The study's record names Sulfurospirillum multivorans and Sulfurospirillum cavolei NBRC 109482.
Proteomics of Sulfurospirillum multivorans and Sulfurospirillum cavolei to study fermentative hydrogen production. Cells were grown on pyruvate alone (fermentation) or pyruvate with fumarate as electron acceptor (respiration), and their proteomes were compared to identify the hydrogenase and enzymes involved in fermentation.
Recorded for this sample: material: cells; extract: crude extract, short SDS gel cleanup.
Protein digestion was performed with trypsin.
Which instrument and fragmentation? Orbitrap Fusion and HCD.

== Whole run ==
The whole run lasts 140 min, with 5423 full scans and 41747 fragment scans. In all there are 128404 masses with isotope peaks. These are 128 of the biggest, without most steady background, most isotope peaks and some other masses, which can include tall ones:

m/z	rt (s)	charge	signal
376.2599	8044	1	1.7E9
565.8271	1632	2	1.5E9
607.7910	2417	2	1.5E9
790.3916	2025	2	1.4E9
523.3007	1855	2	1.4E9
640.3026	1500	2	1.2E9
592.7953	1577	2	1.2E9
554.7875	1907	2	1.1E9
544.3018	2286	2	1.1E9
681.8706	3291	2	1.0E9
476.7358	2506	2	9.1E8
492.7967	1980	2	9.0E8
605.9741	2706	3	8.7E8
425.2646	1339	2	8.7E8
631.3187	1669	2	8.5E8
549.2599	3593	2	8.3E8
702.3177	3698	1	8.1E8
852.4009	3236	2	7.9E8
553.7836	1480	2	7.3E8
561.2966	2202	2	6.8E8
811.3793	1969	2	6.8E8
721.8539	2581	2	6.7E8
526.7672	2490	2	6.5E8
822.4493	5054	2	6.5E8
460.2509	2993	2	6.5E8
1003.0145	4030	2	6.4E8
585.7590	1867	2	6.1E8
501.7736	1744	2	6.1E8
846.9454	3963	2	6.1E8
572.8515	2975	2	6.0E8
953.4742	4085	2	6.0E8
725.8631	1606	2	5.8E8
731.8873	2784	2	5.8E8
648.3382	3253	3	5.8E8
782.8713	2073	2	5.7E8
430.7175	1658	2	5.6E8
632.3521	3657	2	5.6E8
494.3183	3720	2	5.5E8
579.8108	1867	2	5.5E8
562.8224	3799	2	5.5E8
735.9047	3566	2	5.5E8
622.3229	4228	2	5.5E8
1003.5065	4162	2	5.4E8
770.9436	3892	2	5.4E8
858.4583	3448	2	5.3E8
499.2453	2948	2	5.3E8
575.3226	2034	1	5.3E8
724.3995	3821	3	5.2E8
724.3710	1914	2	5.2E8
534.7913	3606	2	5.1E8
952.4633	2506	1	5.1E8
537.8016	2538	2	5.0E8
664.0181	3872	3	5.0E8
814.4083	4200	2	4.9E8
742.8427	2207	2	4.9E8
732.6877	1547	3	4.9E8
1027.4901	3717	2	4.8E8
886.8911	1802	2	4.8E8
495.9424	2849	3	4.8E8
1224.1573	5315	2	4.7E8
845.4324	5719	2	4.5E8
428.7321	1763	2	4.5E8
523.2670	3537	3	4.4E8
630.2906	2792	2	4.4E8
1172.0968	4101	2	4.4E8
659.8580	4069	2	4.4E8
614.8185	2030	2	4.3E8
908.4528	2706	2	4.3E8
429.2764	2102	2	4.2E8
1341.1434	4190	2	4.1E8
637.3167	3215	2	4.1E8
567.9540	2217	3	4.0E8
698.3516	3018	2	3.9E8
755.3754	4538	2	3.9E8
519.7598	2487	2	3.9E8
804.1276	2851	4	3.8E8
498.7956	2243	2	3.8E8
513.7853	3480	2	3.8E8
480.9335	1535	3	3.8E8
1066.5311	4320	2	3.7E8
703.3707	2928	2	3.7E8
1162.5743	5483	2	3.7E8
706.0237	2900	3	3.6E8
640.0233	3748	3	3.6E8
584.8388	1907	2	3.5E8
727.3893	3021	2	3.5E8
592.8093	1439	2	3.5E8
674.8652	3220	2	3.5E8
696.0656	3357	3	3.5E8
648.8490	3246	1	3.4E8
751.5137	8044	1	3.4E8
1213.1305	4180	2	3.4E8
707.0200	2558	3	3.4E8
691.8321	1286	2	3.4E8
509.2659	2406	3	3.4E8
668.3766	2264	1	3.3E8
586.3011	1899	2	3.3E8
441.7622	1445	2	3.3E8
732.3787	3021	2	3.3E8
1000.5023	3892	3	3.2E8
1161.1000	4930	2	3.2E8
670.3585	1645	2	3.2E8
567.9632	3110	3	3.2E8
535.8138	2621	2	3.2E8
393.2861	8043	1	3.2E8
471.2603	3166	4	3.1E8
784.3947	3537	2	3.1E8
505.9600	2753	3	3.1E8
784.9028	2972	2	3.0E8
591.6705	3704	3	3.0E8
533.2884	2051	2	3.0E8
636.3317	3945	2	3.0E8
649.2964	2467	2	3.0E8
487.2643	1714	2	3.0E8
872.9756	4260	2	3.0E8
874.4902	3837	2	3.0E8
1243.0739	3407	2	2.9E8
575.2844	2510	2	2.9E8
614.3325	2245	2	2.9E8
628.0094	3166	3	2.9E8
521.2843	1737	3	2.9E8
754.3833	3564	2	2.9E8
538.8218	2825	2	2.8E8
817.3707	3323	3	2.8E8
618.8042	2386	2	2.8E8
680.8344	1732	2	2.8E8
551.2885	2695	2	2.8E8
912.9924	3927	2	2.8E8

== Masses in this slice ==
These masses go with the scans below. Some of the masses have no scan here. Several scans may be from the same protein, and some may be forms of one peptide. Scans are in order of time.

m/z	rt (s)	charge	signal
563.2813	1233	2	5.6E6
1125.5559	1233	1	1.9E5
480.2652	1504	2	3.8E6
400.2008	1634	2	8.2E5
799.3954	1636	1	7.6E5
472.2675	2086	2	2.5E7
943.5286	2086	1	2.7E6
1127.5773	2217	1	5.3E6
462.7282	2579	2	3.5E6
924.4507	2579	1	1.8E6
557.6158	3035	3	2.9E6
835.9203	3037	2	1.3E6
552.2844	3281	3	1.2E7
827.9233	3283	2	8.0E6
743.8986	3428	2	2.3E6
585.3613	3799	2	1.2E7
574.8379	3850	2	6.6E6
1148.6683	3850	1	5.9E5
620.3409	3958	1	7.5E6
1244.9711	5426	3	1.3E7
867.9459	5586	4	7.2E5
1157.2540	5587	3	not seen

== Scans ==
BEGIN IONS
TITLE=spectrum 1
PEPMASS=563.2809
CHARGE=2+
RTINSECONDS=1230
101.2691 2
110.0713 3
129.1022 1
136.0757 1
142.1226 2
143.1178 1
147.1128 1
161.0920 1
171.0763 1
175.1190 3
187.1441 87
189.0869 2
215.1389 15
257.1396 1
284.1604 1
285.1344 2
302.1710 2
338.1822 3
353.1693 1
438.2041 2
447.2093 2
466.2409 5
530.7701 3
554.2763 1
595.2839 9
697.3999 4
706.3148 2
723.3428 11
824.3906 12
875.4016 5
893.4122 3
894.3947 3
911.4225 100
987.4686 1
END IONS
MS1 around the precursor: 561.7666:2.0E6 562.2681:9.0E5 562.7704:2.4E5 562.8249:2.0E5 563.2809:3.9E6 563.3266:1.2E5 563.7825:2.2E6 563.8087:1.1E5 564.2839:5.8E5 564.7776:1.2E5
Peak identities:
175.1190 y1+
338.1822 y2+
466.2409 y3+
595.2839 y4+
723.3428 y5+
824.3906 y6+
911.4225 y7+
215.1389 b2+
302.1710 b3+
706.3148 y5-NH3+
353.1693 y5-H2O++
893.4122 y7-H2O+
894.3947 y7-NH3+
447.2093 y7-H2O++
284.1604 b3-H2O+
187.1441 a2+
554.2763 precursor-H2O++
161.0920 internal-ST-CO
171.0763 internal-ST-H2O
189.0869 internal-ST
136.0757 imm. Y
Sequence: TISTQEQYR
ID confidence: confident
From: Molybdopterin-synthase adenylyltransferase (SMUL_2397, A0AA86DYT8)

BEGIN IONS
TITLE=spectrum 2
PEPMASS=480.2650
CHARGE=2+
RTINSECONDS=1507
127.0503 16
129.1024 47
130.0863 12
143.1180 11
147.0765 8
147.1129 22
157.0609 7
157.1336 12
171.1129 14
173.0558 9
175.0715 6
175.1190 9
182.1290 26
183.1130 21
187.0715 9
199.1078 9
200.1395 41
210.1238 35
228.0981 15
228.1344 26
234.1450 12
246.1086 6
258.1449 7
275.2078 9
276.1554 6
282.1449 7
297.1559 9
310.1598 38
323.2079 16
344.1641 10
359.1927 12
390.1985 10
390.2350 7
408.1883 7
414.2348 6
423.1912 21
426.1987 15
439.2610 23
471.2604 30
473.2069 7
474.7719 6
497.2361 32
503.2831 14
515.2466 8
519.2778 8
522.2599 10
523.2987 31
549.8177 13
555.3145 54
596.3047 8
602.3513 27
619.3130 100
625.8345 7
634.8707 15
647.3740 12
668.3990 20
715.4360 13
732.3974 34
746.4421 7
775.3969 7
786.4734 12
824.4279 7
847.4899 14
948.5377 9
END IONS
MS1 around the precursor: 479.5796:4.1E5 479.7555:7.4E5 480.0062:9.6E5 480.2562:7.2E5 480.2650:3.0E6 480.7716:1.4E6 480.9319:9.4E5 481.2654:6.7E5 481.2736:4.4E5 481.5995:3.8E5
Peak identities:
147.1129 y1+
276.1554 y2+
423.1912 y3+
522.2599 y4+
619.3130 y5+
310.1598 y5++
732.3974 y6+
228.1344 b2+
129.1024 y1-H2O+
130.0863 y1-NH3+
258.1449 y2-H2O+
555.3145 y5-CH4SO+
668.3990 y6-CH4SO+
210.1238 b2-H2O+
323.2079 b3-H2O+
200.1395 a2+
471.2604 precursor-H2O++
344.1641 internal-PVM(+15.99)
473.2069 internal-PVM(+15.99)E
Sequence: QVIPVM(+15.99)EK
ID confidence: confident
From: inorganic diphosphatase (ppa1, A0AA86ALF2)
Likely co-fragmented peptide: SSAIVLNEK/2 at m/z 480.77, with b2+ 175.0715, b3+ 246.1086, b4+ 359.1927, y3+ 390.1985, y4+ 503.2831, y5+ 602.3513, y6+ 715.4360, y7+ 786.4734

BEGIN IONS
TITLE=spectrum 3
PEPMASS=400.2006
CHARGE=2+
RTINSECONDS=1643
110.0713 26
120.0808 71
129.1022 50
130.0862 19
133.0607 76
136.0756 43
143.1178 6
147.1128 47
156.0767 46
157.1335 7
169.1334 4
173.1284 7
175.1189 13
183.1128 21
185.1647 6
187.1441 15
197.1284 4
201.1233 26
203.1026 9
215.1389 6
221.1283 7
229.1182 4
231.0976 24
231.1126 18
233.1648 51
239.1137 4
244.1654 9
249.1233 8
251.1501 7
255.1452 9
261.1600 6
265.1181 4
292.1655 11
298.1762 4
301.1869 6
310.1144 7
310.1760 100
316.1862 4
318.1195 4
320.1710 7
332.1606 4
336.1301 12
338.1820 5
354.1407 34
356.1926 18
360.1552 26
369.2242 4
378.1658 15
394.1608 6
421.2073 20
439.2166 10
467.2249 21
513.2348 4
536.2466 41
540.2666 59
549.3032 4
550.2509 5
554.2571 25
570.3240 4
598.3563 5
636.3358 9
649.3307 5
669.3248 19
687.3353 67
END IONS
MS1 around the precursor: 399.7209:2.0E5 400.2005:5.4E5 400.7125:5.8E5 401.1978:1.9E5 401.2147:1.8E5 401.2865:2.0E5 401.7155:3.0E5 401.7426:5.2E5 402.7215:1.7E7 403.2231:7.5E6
Peak identities:
133.0607 y1+
292.1655 y5++
354.1407 b3+
467.2249 b4+
554.2571 b5+
229.1182 y2-NH3+
336.1301 b3-H2O+
536.2466 b5-H2O+
649.3307 b6-H2O+
320.1710 internal-HLS-H2O
338.1820 internal-HLS
110.0713 imm. H
Sequence: DTHLSIN
ID confidence: probable
From: HicB family protein (SMUL_2848, A0AA86E0S0)

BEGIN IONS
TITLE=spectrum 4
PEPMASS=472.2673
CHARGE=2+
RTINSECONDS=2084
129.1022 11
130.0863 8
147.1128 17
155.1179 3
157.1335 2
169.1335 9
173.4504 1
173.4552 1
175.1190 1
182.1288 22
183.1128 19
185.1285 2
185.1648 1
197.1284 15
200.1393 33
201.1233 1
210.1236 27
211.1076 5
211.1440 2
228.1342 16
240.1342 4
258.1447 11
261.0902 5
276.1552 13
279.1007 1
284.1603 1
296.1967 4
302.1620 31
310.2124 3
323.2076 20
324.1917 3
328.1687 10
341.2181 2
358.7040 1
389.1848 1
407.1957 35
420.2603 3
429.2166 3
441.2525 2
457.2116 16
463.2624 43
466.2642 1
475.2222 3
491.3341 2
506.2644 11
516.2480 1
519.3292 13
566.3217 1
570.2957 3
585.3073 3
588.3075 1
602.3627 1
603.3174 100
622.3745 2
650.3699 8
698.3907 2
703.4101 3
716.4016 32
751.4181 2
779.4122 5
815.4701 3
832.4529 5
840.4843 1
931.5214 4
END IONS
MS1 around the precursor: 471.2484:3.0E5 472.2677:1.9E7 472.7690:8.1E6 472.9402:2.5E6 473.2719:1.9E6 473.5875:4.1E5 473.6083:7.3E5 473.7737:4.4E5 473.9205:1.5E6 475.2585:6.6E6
Against scan 2, this peptide measures about 16.00 Da lighter. The peaks in common include scan 2's b2+, y1+ and y2+. Moved by the same mass, divided by the ion's charge: that scan's y3+ to 407.1957, y4+ to 506.2644, y5+ to 603.3174, y5++ to 302.1620, y6+ to 716.4016.
Peak identities:
147.1128 y1+
276.1552 y2+
407.1957 y3+
506.2644 y4+
603.3174 y5+
302.1620 y5++
716.4016 y6+
358.7040 y6++
815.4701 y7+
228.1342 b2+
341.2181 b3+
129.1022 y1-H2O+
130.0863 y1-NH3+
258.1447 y2-H2O+
389.1848 y3-H2O+
585.3073 y5-H2O+
698.3907 y6-H2O+
210.1236 b2-H2O+
211.1076 b2-NH3+
323.2076 b3-H2O+
324.1917 b3-NH3+
420.2603 b4-H2O+
519.3292 b5-H2O+
650.3699 b6-H2O+
779.4122 b7-H2O+
200.1393 a2+
463.2624 precursor-H2O++
169.1335 internal-PV-CO
197.1284 internal-PV
211.1440 internal-IP
261.0902 internal-ME
310.2124 internal-VIP
328.1687 internal-PVM
441.2525 internal-IPVM
457.2116 internal-PVME
Sequence: QVIPVMEK
ID confidence: confident
From: inorganic diphosphatase (ppa1, A0AA86ALF2)

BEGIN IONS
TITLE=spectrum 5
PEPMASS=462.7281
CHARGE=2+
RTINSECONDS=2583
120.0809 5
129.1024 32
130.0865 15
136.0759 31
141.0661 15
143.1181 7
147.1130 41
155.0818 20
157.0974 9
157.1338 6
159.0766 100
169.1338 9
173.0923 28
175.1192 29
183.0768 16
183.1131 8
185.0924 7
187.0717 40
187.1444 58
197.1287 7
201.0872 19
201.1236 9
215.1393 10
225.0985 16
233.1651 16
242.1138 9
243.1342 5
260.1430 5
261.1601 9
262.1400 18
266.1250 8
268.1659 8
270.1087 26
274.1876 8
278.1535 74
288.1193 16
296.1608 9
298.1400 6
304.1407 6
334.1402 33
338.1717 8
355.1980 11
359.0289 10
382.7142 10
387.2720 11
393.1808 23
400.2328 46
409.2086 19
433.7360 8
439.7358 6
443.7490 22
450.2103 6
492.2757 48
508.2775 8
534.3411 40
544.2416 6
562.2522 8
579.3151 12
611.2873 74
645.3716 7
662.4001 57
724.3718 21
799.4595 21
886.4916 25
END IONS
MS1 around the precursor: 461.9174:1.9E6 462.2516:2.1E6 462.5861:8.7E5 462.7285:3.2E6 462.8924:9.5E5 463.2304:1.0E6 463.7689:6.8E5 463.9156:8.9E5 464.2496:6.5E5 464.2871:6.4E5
Peak identities:
147.1130 y1+
278.1535 y2+
393.1808 y3+
611.2873 y5+
724.3718 y6+
201.0872 b2+
129.1024 y1-H2O+
130.0865 y1-NH3+
260.1430 y2-H2O+
183.0768 b2-H2O+
296.1608 b3-H2O+
173.0923 a2+
334.1402 internal-FAD
120.0809 imm. F
Sequence: EALFADMK
ID confidence: confident
From: inorganic diphosphatase (ppa1, A0AA86ALF2)
Likely co-fragmented peptide: DATLPSHQFLVR/3 at m/z 461.92, with y1+ 175.1192, b2+ 187.0717, y2+ 274.1876, b3+ 288.1193, y3+ 387.2720, y4+ 534.3411, y5+ 662.4001, y6+ 799.4595, y7+ 886.4916

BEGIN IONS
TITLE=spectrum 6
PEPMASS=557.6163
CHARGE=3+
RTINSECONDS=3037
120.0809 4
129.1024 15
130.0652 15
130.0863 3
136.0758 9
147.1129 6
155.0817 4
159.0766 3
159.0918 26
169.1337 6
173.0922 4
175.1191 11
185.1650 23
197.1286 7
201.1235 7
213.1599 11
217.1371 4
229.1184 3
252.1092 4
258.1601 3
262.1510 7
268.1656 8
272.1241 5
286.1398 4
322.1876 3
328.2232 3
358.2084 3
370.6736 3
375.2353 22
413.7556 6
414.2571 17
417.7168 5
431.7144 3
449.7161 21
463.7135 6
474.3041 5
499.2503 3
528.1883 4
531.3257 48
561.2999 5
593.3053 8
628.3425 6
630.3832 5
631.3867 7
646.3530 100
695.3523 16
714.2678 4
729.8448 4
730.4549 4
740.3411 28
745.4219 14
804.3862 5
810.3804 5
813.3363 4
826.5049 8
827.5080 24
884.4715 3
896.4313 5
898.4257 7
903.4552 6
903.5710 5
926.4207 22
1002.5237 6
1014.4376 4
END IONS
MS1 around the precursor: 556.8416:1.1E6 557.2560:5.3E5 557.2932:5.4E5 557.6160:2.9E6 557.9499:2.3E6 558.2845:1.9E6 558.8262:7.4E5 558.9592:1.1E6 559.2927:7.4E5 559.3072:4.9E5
Peak identities:
175.1191 y1+
262.1510 y2+
375.2353 y3+
474.3041 y4+
531.3257 y5+
646.3530 y6+
745.4219 y7+
729.8448 y12++
213.1599 b2+
593.3053 b5+
740.3411 b6+
370.6736 b6++
926.4207 b7+
463.7135 b7++
358.2084 y3-NH3+
628.3425 y6-H2O+
185.1650 a2+
898.4257 a7+
201.1235 internal-LS
252.1092 internal-NH
272.1241 internal-VDG
528.1883 internal-NHEM(+15.99)
159.0918 imm. W
Sequence: LVNHEM(+15.99)WVDGVLSR
ID confidence: confident
From: inorganic diphosphatase (ppa1, A0AA86ALF2)

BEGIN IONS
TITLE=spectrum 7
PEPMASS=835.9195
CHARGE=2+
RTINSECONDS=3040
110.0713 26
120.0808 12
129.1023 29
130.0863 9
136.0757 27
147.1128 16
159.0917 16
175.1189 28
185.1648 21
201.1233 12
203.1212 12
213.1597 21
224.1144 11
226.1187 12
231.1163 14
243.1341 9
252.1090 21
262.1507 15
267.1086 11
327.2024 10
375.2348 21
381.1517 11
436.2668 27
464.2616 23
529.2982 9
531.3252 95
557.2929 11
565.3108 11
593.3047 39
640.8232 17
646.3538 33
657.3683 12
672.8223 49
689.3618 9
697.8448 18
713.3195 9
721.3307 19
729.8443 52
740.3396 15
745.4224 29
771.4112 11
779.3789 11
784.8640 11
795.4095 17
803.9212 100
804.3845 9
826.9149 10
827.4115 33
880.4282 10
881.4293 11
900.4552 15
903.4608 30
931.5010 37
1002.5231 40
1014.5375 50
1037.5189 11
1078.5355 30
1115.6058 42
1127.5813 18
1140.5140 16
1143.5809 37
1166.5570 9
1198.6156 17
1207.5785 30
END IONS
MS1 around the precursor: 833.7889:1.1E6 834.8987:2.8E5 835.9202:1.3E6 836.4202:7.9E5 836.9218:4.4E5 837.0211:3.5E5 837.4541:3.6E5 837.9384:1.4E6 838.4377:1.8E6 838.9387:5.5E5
The same neutral mass as scan 6, in a different charge state and at about the same time. Shared peaks include that scan's b6+, y1+, y2+, y3+, y5+, y6+, y7+ and y12++.
Peak identities:
175.1189 y1+
262.1507 y2+
375.2348 y3+
531.3252 y5+
646.3538 y6+
745.4224 y7+
931.5010 y8+
1078.5355 y9+
1207.5785 y10+
672.8223 y11++
729.8443 y12++
779.3789 y13++
213.1597 b2+
327.2024 b3+
464.2616 b4+
593.3047 b5+
740.3396 b6+
1140.5140 b9+
1014.5375 y9-CH4SO+
1143.5809 y10-CH4SO+
640.8232 y11-CH4SO++
697.8448 y12-CH4SO++
721.3307 y12-NH3++
185.1648 a2+
436.2668 a4+
565.3108 a5+
803.9212 precursor-CH4SO++
826.9149 precursor-H2O++
827.4115 precursor-NH3++
201.1233 internal-LS
224.1144 internal-NH-CO
252.1090 internal-NH
267.1086 internal-HE
381.1517 internal-NHE
110.0713 imm. H
159.0917 imm. W
Sequence: LVNHEM(+15.99)WVDGVLSR
ID confidence: confident
From: inorganic diphosphatase (ppa1, A0AA86ALF2)
Likely co-fragmented peptide: MVLEAGGIENPNIGTR/2 at m/z 835.93, with b2+ 231.1163, y6+ 657.3683, b8+ 771.4112, b9+ 900.4552, y11+ 1127.5813, y12+ 1198.6156

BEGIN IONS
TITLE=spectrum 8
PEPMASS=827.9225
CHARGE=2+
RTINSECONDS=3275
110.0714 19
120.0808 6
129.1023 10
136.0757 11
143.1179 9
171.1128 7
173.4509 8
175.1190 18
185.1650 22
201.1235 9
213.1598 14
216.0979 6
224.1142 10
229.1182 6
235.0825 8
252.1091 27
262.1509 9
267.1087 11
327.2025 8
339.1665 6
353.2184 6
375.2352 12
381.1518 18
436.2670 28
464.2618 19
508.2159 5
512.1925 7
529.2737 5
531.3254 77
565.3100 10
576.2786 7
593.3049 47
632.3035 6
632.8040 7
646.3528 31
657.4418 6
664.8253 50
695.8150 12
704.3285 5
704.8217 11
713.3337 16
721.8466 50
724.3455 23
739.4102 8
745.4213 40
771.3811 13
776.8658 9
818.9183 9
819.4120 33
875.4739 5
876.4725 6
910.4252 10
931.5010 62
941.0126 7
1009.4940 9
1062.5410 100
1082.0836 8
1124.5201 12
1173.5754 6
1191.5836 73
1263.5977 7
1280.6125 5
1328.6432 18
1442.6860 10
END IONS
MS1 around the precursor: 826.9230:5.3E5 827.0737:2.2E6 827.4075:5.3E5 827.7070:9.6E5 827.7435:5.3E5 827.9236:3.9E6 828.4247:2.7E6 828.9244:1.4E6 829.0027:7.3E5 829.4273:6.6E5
Relative to scan 7, the neutral mass is about 15.99 Da lighter. Shared peaks include scan 7's b5+, y1+, y2+, y3+, y5+, y6+, y7+ and y8+. Shifted by that mass, divided by the ion's charge: scan 7's b6+ to 724.3455, b9+ to 1124.5201, y9+ to 1062.5410, y10+ to 1191.5836, y11++ to 664.8253.
Peak identities:
175.1190 y1+
262.1509 y2+
375.2352 y3+
531.3254 y5+
646.3528 y6+
745.4213 y7+
931.5010 y8+
1062.5410 y9+
1191.5836 y10+
1328.6432 y11+
664.8253 y11++
1442.6860 y12+
721.8466 y12++
771.3811 y13++
213.1598 b2+
327.2025 b3+
464.2618 b4+
593.3049 b5+
724.3455 b6+
910.4252 b7+
1009.4940 b8+
1124.5201 b9+
1280.6125 b11+
1173.5754 y10-H2O+
713.3337 y12-NH3++
576.2786 b5-NH3+
185.1650 a2+
436.2670 a4+
565.3100 a5+
818.9183 precursor-H2O++
819.4120 precursor-NH3++
201.1235 internal-LS
224.1142 internal-NH-CO
252.1091 internal-NH
267.1087 internal-HE
381.1518 internal-NHE
512.1925 internal-NHEM
110.0714 imm. H
Sequence: LVNHEMWVDGVLSR
ID confidence: confident
From: inorganic diphosphatase (ppa1, A0AA86ALF2)

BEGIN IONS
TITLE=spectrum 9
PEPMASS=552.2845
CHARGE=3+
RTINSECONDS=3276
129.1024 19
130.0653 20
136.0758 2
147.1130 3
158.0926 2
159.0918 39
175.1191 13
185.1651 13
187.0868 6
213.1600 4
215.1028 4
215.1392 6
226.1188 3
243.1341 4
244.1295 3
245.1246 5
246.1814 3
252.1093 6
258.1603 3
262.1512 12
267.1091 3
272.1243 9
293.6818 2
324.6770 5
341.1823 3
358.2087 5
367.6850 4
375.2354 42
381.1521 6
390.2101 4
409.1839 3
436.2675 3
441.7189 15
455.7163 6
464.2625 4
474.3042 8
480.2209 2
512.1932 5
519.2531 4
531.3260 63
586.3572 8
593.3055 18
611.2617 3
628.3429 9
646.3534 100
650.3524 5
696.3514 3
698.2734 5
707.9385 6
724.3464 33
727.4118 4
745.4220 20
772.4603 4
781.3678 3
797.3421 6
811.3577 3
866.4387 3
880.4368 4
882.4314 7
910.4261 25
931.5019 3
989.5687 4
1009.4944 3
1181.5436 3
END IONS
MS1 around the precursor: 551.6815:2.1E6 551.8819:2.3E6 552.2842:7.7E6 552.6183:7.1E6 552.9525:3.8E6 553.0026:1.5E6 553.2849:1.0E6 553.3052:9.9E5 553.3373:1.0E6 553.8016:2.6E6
Same neutral mass as scan 8, in a different charge state and at about the same time. Recurring here: scan 8's b8+, y1+, y2+, y3+, y5+, y6+, y7+ and y8+.
Peak identities:
175.1191 y1+
262.1512 y2+
375.2354 y3+
474.3042 y4+
531.3260 y5+
646.3534 y6+
745.4220 y7+
931.5019 y8+
213.1600 b2+
464.2625 b4+
593.3055 b5+
724.3464 b6+
910.4261 b7+
455.7163 b7++
1009.4944 b8+
1181.5436 b10+
158.0926 y1-NH3+
245.1246 y2-NH3+
358.2087 y3-NH3+
628.3429 y6-H2O+
727.4118 y7-H2O+
185.1651 a2+
436.2675 a4+
696.3514 a6+
882.4314 a7+
215.1028 internal-VD
252.1093 internal-NH
267.1091 internal-HE
272.1243 internal-VDG
381.1521 internal-NHE
480.2209 internal-VNHE
512.1932 internal-NHEM
159.0918 imm. W
Sequence: LVNHEMWVDGVLSR
ID confidence: confident
From: inorganic diphosphatase (ppa1, A0AA86ALF2)

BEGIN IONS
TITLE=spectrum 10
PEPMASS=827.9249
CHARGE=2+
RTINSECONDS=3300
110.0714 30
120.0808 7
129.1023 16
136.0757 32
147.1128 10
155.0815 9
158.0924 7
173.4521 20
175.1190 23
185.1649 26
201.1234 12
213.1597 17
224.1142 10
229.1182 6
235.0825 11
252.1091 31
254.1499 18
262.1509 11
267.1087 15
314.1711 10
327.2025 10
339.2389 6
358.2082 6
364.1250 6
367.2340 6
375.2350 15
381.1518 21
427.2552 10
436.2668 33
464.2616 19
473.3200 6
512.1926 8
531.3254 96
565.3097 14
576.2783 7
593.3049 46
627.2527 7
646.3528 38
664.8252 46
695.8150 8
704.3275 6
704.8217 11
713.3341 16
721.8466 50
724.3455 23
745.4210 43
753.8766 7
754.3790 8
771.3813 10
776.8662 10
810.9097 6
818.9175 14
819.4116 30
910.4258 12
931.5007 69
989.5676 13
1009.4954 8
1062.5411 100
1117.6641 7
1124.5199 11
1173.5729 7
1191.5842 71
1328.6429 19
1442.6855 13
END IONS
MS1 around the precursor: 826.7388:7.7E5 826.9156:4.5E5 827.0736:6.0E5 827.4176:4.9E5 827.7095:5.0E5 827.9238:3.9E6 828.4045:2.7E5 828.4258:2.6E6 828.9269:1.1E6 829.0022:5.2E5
Same neutral mass as scan 9, in a different charge state and at about the same time. Shared peaks include that scan's b8+, y1+, y2+, y3+, y5+, y6+, y7+ and y8+.
Peak identities:
175.1190 y1+
262.1509 y2+
375.2350 y3+
531.3254 y5+
646.3528 y6+
745.4210 y7+
931.5007 y8+
1062.5411 y9+
1191.5842 y10+
1328.6429 y11+
664.8252 y11++
1442.6855 y12+
721.8466 y12++
771.3813 y13++
213.1597 b2+
327.2025 b3+
464.2616 b4+
593.3049 b5+
724.3455 b6+
910.4258 b7+
1009.4954 b8+
1124.5199 b9+
158.0924 y1-NH3+
358.2082 y3-NH3+
1173.5729 y10-H2O+
713.3341 y12-NH3++
576.2783 b5-NH3+
185.1649 a2+
436.2668 a4+
565.3097 a5+
818.9175 precursor-H2O++
819.4116 precursor-NH3++
201.1234 internal-LS
224.1142 internal-NH-CO
252.1091 internal-NH
267.1087 internal-HE
381.1518 internal-NHE
512.1926 internal-NHEM
110.0714 imm. H
Sequence: LVNHEMWVDGVLSR
ID confidence: confident
From: inorganic diphosphatase (ppa1, A0AA86ALF2)

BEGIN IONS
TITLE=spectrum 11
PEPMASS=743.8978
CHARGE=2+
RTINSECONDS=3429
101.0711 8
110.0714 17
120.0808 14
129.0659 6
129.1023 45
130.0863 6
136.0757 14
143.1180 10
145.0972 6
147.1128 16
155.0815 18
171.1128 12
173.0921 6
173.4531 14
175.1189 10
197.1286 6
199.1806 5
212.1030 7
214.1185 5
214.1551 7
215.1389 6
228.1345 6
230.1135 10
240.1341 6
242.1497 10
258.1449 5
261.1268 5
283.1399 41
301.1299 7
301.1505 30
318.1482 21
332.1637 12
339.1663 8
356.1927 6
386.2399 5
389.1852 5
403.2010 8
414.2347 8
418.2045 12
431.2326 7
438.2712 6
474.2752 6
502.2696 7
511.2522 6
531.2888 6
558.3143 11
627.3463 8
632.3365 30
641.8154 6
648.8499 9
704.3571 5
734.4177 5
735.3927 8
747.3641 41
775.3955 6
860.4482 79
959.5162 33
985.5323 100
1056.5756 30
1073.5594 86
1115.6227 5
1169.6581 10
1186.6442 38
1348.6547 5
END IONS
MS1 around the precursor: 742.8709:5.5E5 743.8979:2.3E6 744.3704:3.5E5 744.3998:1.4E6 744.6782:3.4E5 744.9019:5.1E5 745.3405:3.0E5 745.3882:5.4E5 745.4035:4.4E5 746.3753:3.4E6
Peak identities:
418.2045 y3+
531.2888 y4+
632.3365 y5+
747.3641 y6+
860.4482 y7+
959.5162 y8+
1073.5594 y9+
1186.6442 y10+
173.0921 b2+
301.1505 b3+
414.2347 b4+
627.3463 b6+
648.8499 y11-H2O++
155.0815 b2-H2O+
283.1399 b3-H2O+
511.2522 b5-NH3+
145.0972 a2+
386.2399 a4+
197.1286 internal-TL-H2O
212.1030 internal-TQ-H2O
214.1185 internal-NV
214.1551 internal-QI-CO
215.1389 internal-TL
228.1345 internal-IN
230.1135 internal-TQ
242.1497 internal-QI
356.1927 internal-QIN
101.0711 imm. Q
Sequence: ATQINVLDTLRNE
ID confidence: confident
From: Lipoprotein releasing system transmembrane protein LolC (lolC, A0AA86AMG4)

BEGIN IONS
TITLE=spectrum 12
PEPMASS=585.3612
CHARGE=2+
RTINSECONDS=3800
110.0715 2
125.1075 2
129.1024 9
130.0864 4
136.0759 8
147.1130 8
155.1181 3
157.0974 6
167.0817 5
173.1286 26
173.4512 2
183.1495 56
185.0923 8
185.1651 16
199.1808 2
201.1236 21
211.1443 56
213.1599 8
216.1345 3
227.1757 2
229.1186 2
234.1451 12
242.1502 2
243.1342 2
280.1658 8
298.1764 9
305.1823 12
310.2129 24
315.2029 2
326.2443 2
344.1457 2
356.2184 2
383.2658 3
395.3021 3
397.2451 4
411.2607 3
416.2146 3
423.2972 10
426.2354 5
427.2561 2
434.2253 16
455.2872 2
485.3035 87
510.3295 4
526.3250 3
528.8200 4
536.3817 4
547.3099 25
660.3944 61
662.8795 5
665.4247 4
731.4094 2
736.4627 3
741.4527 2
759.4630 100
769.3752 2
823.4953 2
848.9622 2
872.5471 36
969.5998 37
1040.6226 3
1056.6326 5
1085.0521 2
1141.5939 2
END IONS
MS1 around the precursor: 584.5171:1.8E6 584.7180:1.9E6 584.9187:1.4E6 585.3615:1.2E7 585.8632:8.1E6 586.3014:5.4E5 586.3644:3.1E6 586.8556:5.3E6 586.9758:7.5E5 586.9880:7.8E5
Peak identities:
147.1130 y1+
234.1451 y2+
305.1823 y3+
434.2253 y4+
547.3099 y5+
660.3944 y6+
759.4630 y7+
872.5471 y8+
969.5998 y9+
485.3035 y9++
1056.6326 y10+
528.8200 y10++
201.1236 b2+
298.1764 b3+
411.2607 b4+
510.3295 b5+
129.1024 y1-H2O+
130.0864 y1-NH3+
216.1345 y2-H2O+
416.2146 y4-H2O+
741.4527 y7-H2O+
280.1658 b3-H2O+
173.1286 a2+
383.2658 a4+
157.0974 internal-SP-CO
167.0817 internal-SP-H2O
183.1495 internal-PL-CO
185.0923 internal-SP
185.1651 internal-LV-CO
199.1808 internal-LI-CO
211.1443 internal-PL
213.1599 internal-LV
227.1757 internal-LI
243.1342 internal-IE
310.2129 internal-PLV
326.2443 internal-LVL
356.2184 internal-LIE
397.2451 internal-SPLV
423.2972 internal-PLVL
427.2561 internal-LIEA
455.2872 internal-VLIE
536.3817 internal-PLVLI
665.4247 internal-PLVLIE
Sequence: LSPLVLIEASK
ID confidence: confident
From: Cys-tRNA(Pro)/Cys-tRNA(Cys) deacylase (SMUL_1139, A0AA86DZF2)

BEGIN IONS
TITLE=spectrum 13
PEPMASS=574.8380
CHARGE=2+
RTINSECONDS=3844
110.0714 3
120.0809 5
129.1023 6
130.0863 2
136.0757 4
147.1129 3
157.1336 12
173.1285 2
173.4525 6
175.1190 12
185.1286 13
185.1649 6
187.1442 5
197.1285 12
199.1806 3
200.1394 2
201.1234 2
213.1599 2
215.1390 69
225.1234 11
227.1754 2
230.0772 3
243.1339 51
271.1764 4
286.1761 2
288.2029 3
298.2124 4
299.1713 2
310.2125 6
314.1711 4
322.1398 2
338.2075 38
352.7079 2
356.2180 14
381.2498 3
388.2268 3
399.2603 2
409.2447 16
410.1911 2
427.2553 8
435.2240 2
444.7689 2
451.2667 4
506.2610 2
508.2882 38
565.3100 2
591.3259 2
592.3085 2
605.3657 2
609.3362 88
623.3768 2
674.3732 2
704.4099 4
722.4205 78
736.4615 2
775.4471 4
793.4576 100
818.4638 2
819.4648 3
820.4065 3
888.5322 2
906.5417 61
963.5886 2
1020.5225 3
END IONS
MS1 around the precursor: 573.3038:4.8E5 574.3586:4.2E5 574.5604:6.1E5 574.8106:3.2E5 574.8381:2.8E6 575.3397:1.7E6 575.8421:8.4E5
Peak identities:
175.1190 y1+
288.2029 y2+
451.2667 y3+
508.2882 y4+
609.3362 y5+
722.4205 y6+
793.4576 y7+
906.5417 y8+
243.1339 b2+
356.2180 b3+
427.2553 b4+
271.1764 y2-NH3+
591.3259 y5-H2O+
592.3085 y5-NH3+
704.4099 y6-H2O+
352.7079 y6-H2O++
775.4471 y7-H2O+
388.2268 y7-H2O++
888.5322 y8-H2O+
444.7689 y8-H2O++
225.1234 b2-H2O+
338.2075 b3-H2O+
409.2447 b4-H2O+
623.3768 b6-H2O+
215.1390 a2+
399.2603 a4+
157.1336 internal-LA-CO
185.1286 internal-LA
199.1806 internal-LL-CO
227.1754 internal-LL
286.1761 internal-ALT
298.2124 internal-LLA
322.1398 internal-TGY
435.2240 internal-LTGY
136.0757 imm. Y
Sequence: ELLALTGYIR
ID confidence: confident
From: Cys-tRNA(Pro)/Cys-tRNA(Cys) deacylase (SMUL_1139, A0AA86DZF2)

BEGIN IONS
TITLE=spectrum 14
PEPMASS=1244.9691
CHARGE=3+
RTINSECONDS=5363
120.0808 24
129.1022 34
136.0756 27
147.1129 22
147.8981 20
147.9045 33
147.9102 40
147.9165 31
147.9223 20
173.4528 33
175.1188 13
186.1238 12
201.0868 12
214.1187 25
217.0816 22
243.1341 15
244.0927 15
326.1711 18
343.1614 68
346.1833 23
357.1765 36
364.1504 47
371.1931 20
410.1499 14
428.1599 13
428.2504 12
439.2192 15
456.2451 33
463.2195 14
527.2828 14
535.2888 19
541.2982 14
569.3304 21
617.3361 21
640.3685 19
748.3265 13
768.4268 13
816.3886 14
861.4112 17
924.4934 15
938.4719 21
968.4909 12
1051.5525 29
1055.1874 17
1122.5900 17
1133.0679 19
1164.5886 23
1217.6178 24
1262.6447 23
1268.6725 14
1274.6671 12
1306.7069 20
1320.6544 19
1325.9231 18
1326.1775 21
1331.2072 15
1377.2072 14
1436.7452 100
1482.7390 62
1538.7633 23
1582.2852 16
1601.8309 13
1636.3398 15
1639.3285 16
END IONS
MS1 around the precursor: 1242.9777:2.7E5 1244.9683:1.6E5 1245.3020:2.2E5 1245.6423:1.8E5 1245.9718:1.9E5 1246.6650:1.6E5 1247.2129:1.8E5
Peak identities: nothing assigned
Sequence: none found

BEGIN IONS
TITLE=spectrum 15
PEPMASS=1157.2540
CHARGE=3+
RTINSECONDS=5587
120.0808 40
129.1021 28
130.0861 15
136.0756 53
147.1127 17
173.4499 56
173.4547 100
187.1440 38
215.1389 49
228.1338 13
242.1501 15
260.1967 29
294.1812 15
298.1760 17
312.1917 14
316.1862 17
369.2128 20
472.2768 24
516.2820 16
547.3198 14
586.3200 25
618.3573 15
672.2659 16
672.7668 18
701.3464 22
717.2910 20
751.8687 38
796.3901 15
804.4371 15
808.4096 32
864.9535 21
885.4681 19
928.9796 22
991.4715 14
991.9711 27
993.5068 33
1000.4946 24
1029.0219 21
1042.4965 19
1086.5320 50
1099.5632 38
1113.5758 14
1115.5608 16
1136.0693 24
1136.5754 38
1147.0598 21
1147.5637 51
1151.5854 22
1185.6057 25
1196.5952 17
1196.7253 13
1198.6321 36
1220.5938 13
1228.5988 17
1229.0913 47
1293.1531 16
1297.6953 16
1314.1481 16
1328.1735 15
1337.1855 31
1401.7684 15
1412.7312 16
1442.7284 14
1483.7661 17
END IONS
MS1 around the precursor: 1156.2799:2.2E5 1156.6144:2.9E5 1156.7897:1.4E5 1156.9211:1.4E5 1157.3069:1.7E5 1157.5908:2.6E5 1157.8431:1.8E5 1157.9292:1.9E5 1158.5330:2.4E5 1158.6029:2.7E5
Peak identities:
147.1127 y1+
260.1967 y2+
472.2768 y4+
586.3200 y5+
701.3464 y6+
885.4681 y8+
1000.4946 y9+
1099.5632 y10+
1198.6321 y11+
1297.6953 y12+
1412.7312 y13+
1483.7661 y14+
1337.1855 y24++
215.1389 b2+
316.1862 b3+
796.3901 b7+
751.8687 b13++
808.4096 b14++
864.9535 b15++
928.9796 b16++
993.5068 b17++
1029.0219 b18++
1086.5320 b19++
1136.0693 b20++
1185.6057 b21++
1328.1735 b24++
129.1021 y1-H2O+
130.0861 y1-NH3+
1151.5854 y21-H2O++
298.1760 b3-H2O+
369.2128 b4-H2O+
516.2820 b5-H2O+
187.1440 a2+
242.1501 internal-LQ
120.0808 imm. F
1136.5754 b20++ iso1
Sequence: TITAFFDPQKDTHLLQEADVVVDALDNPDLK selected as M+1
ID confidence: confident
From: Molybdopterin-synthase adenylyltransferase (SMUL_2397, A0AA86DYT8)

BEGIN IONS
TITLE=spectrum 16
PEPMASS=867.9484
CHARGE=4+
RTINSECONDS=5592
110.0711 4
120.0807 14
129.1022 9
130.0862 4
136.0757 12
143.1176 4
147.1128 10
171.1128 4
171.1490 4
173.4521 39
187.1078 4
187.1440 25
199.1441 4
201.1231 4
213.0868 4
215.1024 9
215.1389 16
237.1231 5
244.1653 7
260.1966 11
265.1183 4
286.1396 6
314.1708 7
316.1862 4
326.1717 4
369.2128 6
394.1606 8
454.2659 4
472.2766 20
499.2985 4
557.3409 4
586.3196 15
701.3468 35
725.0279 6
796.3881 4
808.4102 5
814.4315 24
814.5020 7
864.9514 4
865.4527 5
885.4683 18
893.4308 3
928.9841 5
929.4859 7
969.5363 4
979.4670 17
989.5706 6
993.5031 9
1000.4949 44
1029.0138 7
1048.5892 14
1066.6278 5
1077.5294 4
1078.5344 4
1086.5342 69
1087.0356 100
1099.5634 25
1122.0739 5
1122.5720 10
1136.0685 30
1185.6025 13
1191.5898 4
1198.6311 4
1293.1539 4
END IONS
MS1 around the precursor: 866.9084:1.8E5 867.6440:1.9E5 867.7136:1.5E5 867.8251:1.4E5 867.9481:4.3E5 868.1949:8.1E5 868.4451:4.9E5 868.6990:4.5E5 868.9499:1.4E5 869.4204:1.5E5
Peak identities:
147.1128 y1+
260.1966 y2+
472.2766 y4+
586.3196 y5+
701.3468 y6+
814.4315 y7+
885.4683 y8+
1000.4949 y9+
1099.5634 y10+
1198.6311 y11+
215.1389 b2+
316.1862 b3+
796.3881 b7+
808.4102 b14++
864.9514 b15++
928.9841 b16++
993.5031 b17++
1029.0138 b18++
1086.5342 b19++
1136.0685 b20++
1185.6025 b21++
129.1022 y1-H2O+
130.0862 y1-NH3+
454.2659 y4-H2O+
369.2128 b4-H2O+
1077.5294 b19-H2O++
187.1440 a2+
171.1490 internal-VV-CO
187.1078 internal-DV-CO
199.1441 internal-VV
213.0868 internal-DP
215.1024 internal-DV
286.1396 internal-ADV
314.1708 internal-DVV
326.1717 internal-PDL
110.0711 imm. H
120.0807 imm. F
865.4527 b15++ iso1
929.4859 b16++ iso1
1087.0356 b19++ iso1
Sequence: TITAFFDPQKDTHLLQEADVVVDALDNPDLK
ID confidence: confident
From: Molybdopterin-synthase adenylyltransferase (SMUL_2397, A0AA86DYT8)

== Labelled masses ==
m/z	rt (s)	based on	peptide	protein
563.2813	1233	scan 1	TISTQEQYR	Molybdopterin-synthase adenylyltransferase (A0AA86DYT8)
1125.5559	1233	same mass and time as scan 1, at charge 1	TISTQEQYR	Molybdopterin-synthase adenylyltransferase (A0AA86DYT8)
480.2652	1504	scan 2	QVIPVM(+15.99)EK	ppa1
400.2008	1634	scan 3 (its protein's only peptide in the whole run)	DTHLSIN	HicB family protein (A0AA86E0S0) (rests on one peptide)
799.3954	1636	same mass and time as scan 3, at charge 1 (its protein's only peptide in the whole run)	DTHLSIN	HicB family protein (A0AA86E0S0) (rests on one peptide)
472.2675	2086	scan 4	QVIPVMEK	ppa1
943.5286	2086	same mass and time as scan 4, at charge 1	QVIPVMEK	ppa1
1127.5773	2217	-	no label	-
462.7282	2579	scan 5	EALFADMK	ppa1
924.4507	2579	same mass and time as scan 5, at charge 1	EALFADMK	ppa1
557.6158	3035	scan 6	LVNHEM(+15.99)WVDGVLSR	ppa1
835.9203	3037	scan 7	LVNHEM(+15.99)WVDGVLSR	ppa1
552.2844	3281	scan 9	LVNHEMWVDGVLSR	ppa1
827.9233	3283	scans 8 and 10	LVNHEMWVDGVLSR	ppa1
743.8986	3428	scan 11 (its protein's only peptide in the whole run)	ATQINVLDTLRNE	lolC (rests on one peptide)
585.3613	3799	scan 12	LSPLVLIEASK	Cys-tRNA(Pro)/Cys-tRNA(Cys) deacylase (A0AA86DZF2)
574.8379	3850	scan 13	ELLALTGYIR	Cys-tRNA(Pro)/Cys-tRNA(Cys) deacylase (A0AA86DZF2)
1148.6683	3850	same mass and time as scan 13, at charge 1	ELLALTGYIR	Cys-tRNA(Pro)/Cys-tRNA(Cys) deacylase (A0AA86DZF2)
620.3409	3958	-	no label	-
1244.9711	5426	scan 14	no label	-
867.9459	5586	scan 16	TITAFFDPQKDTHLLQEADVVVDALDNPDLK	Molybdopterin-synthase adenylyltransferase (A0AA86DYT8)
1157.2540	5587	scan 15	TITAFFDPQKDTHLLQEADVVVDALDNPDLK selected as M+1	Molybdopterin-synthase adenylyltransferase (A0AA86DYT8)

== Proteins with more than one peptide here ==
- Scans 1, 15 and 16: 2 peptides of Molybdopterin-synthase adenylyltransferase (SMUL_2397, A0AA86DYT8). These scans cover residues 55-63 and 140-170 of its 261 residues.
- Scans 2, 4, 5, 6, 7, 8, 9 and 10: 3 peptides of inorganic diphosphatase (ppa1, A0AA86ALF2). These scans cover residues 230-237, 280-293 and 296-303 of its 305 residues.
- Scans 12 and 13: 2 peptides of Cys-tRNA(Pro)/Cys-tRNA(Cys) deacylase (SMUL_1139, A0AA86DZF2). These scans cover residues 92-101 and 140-150 of its 159 residues.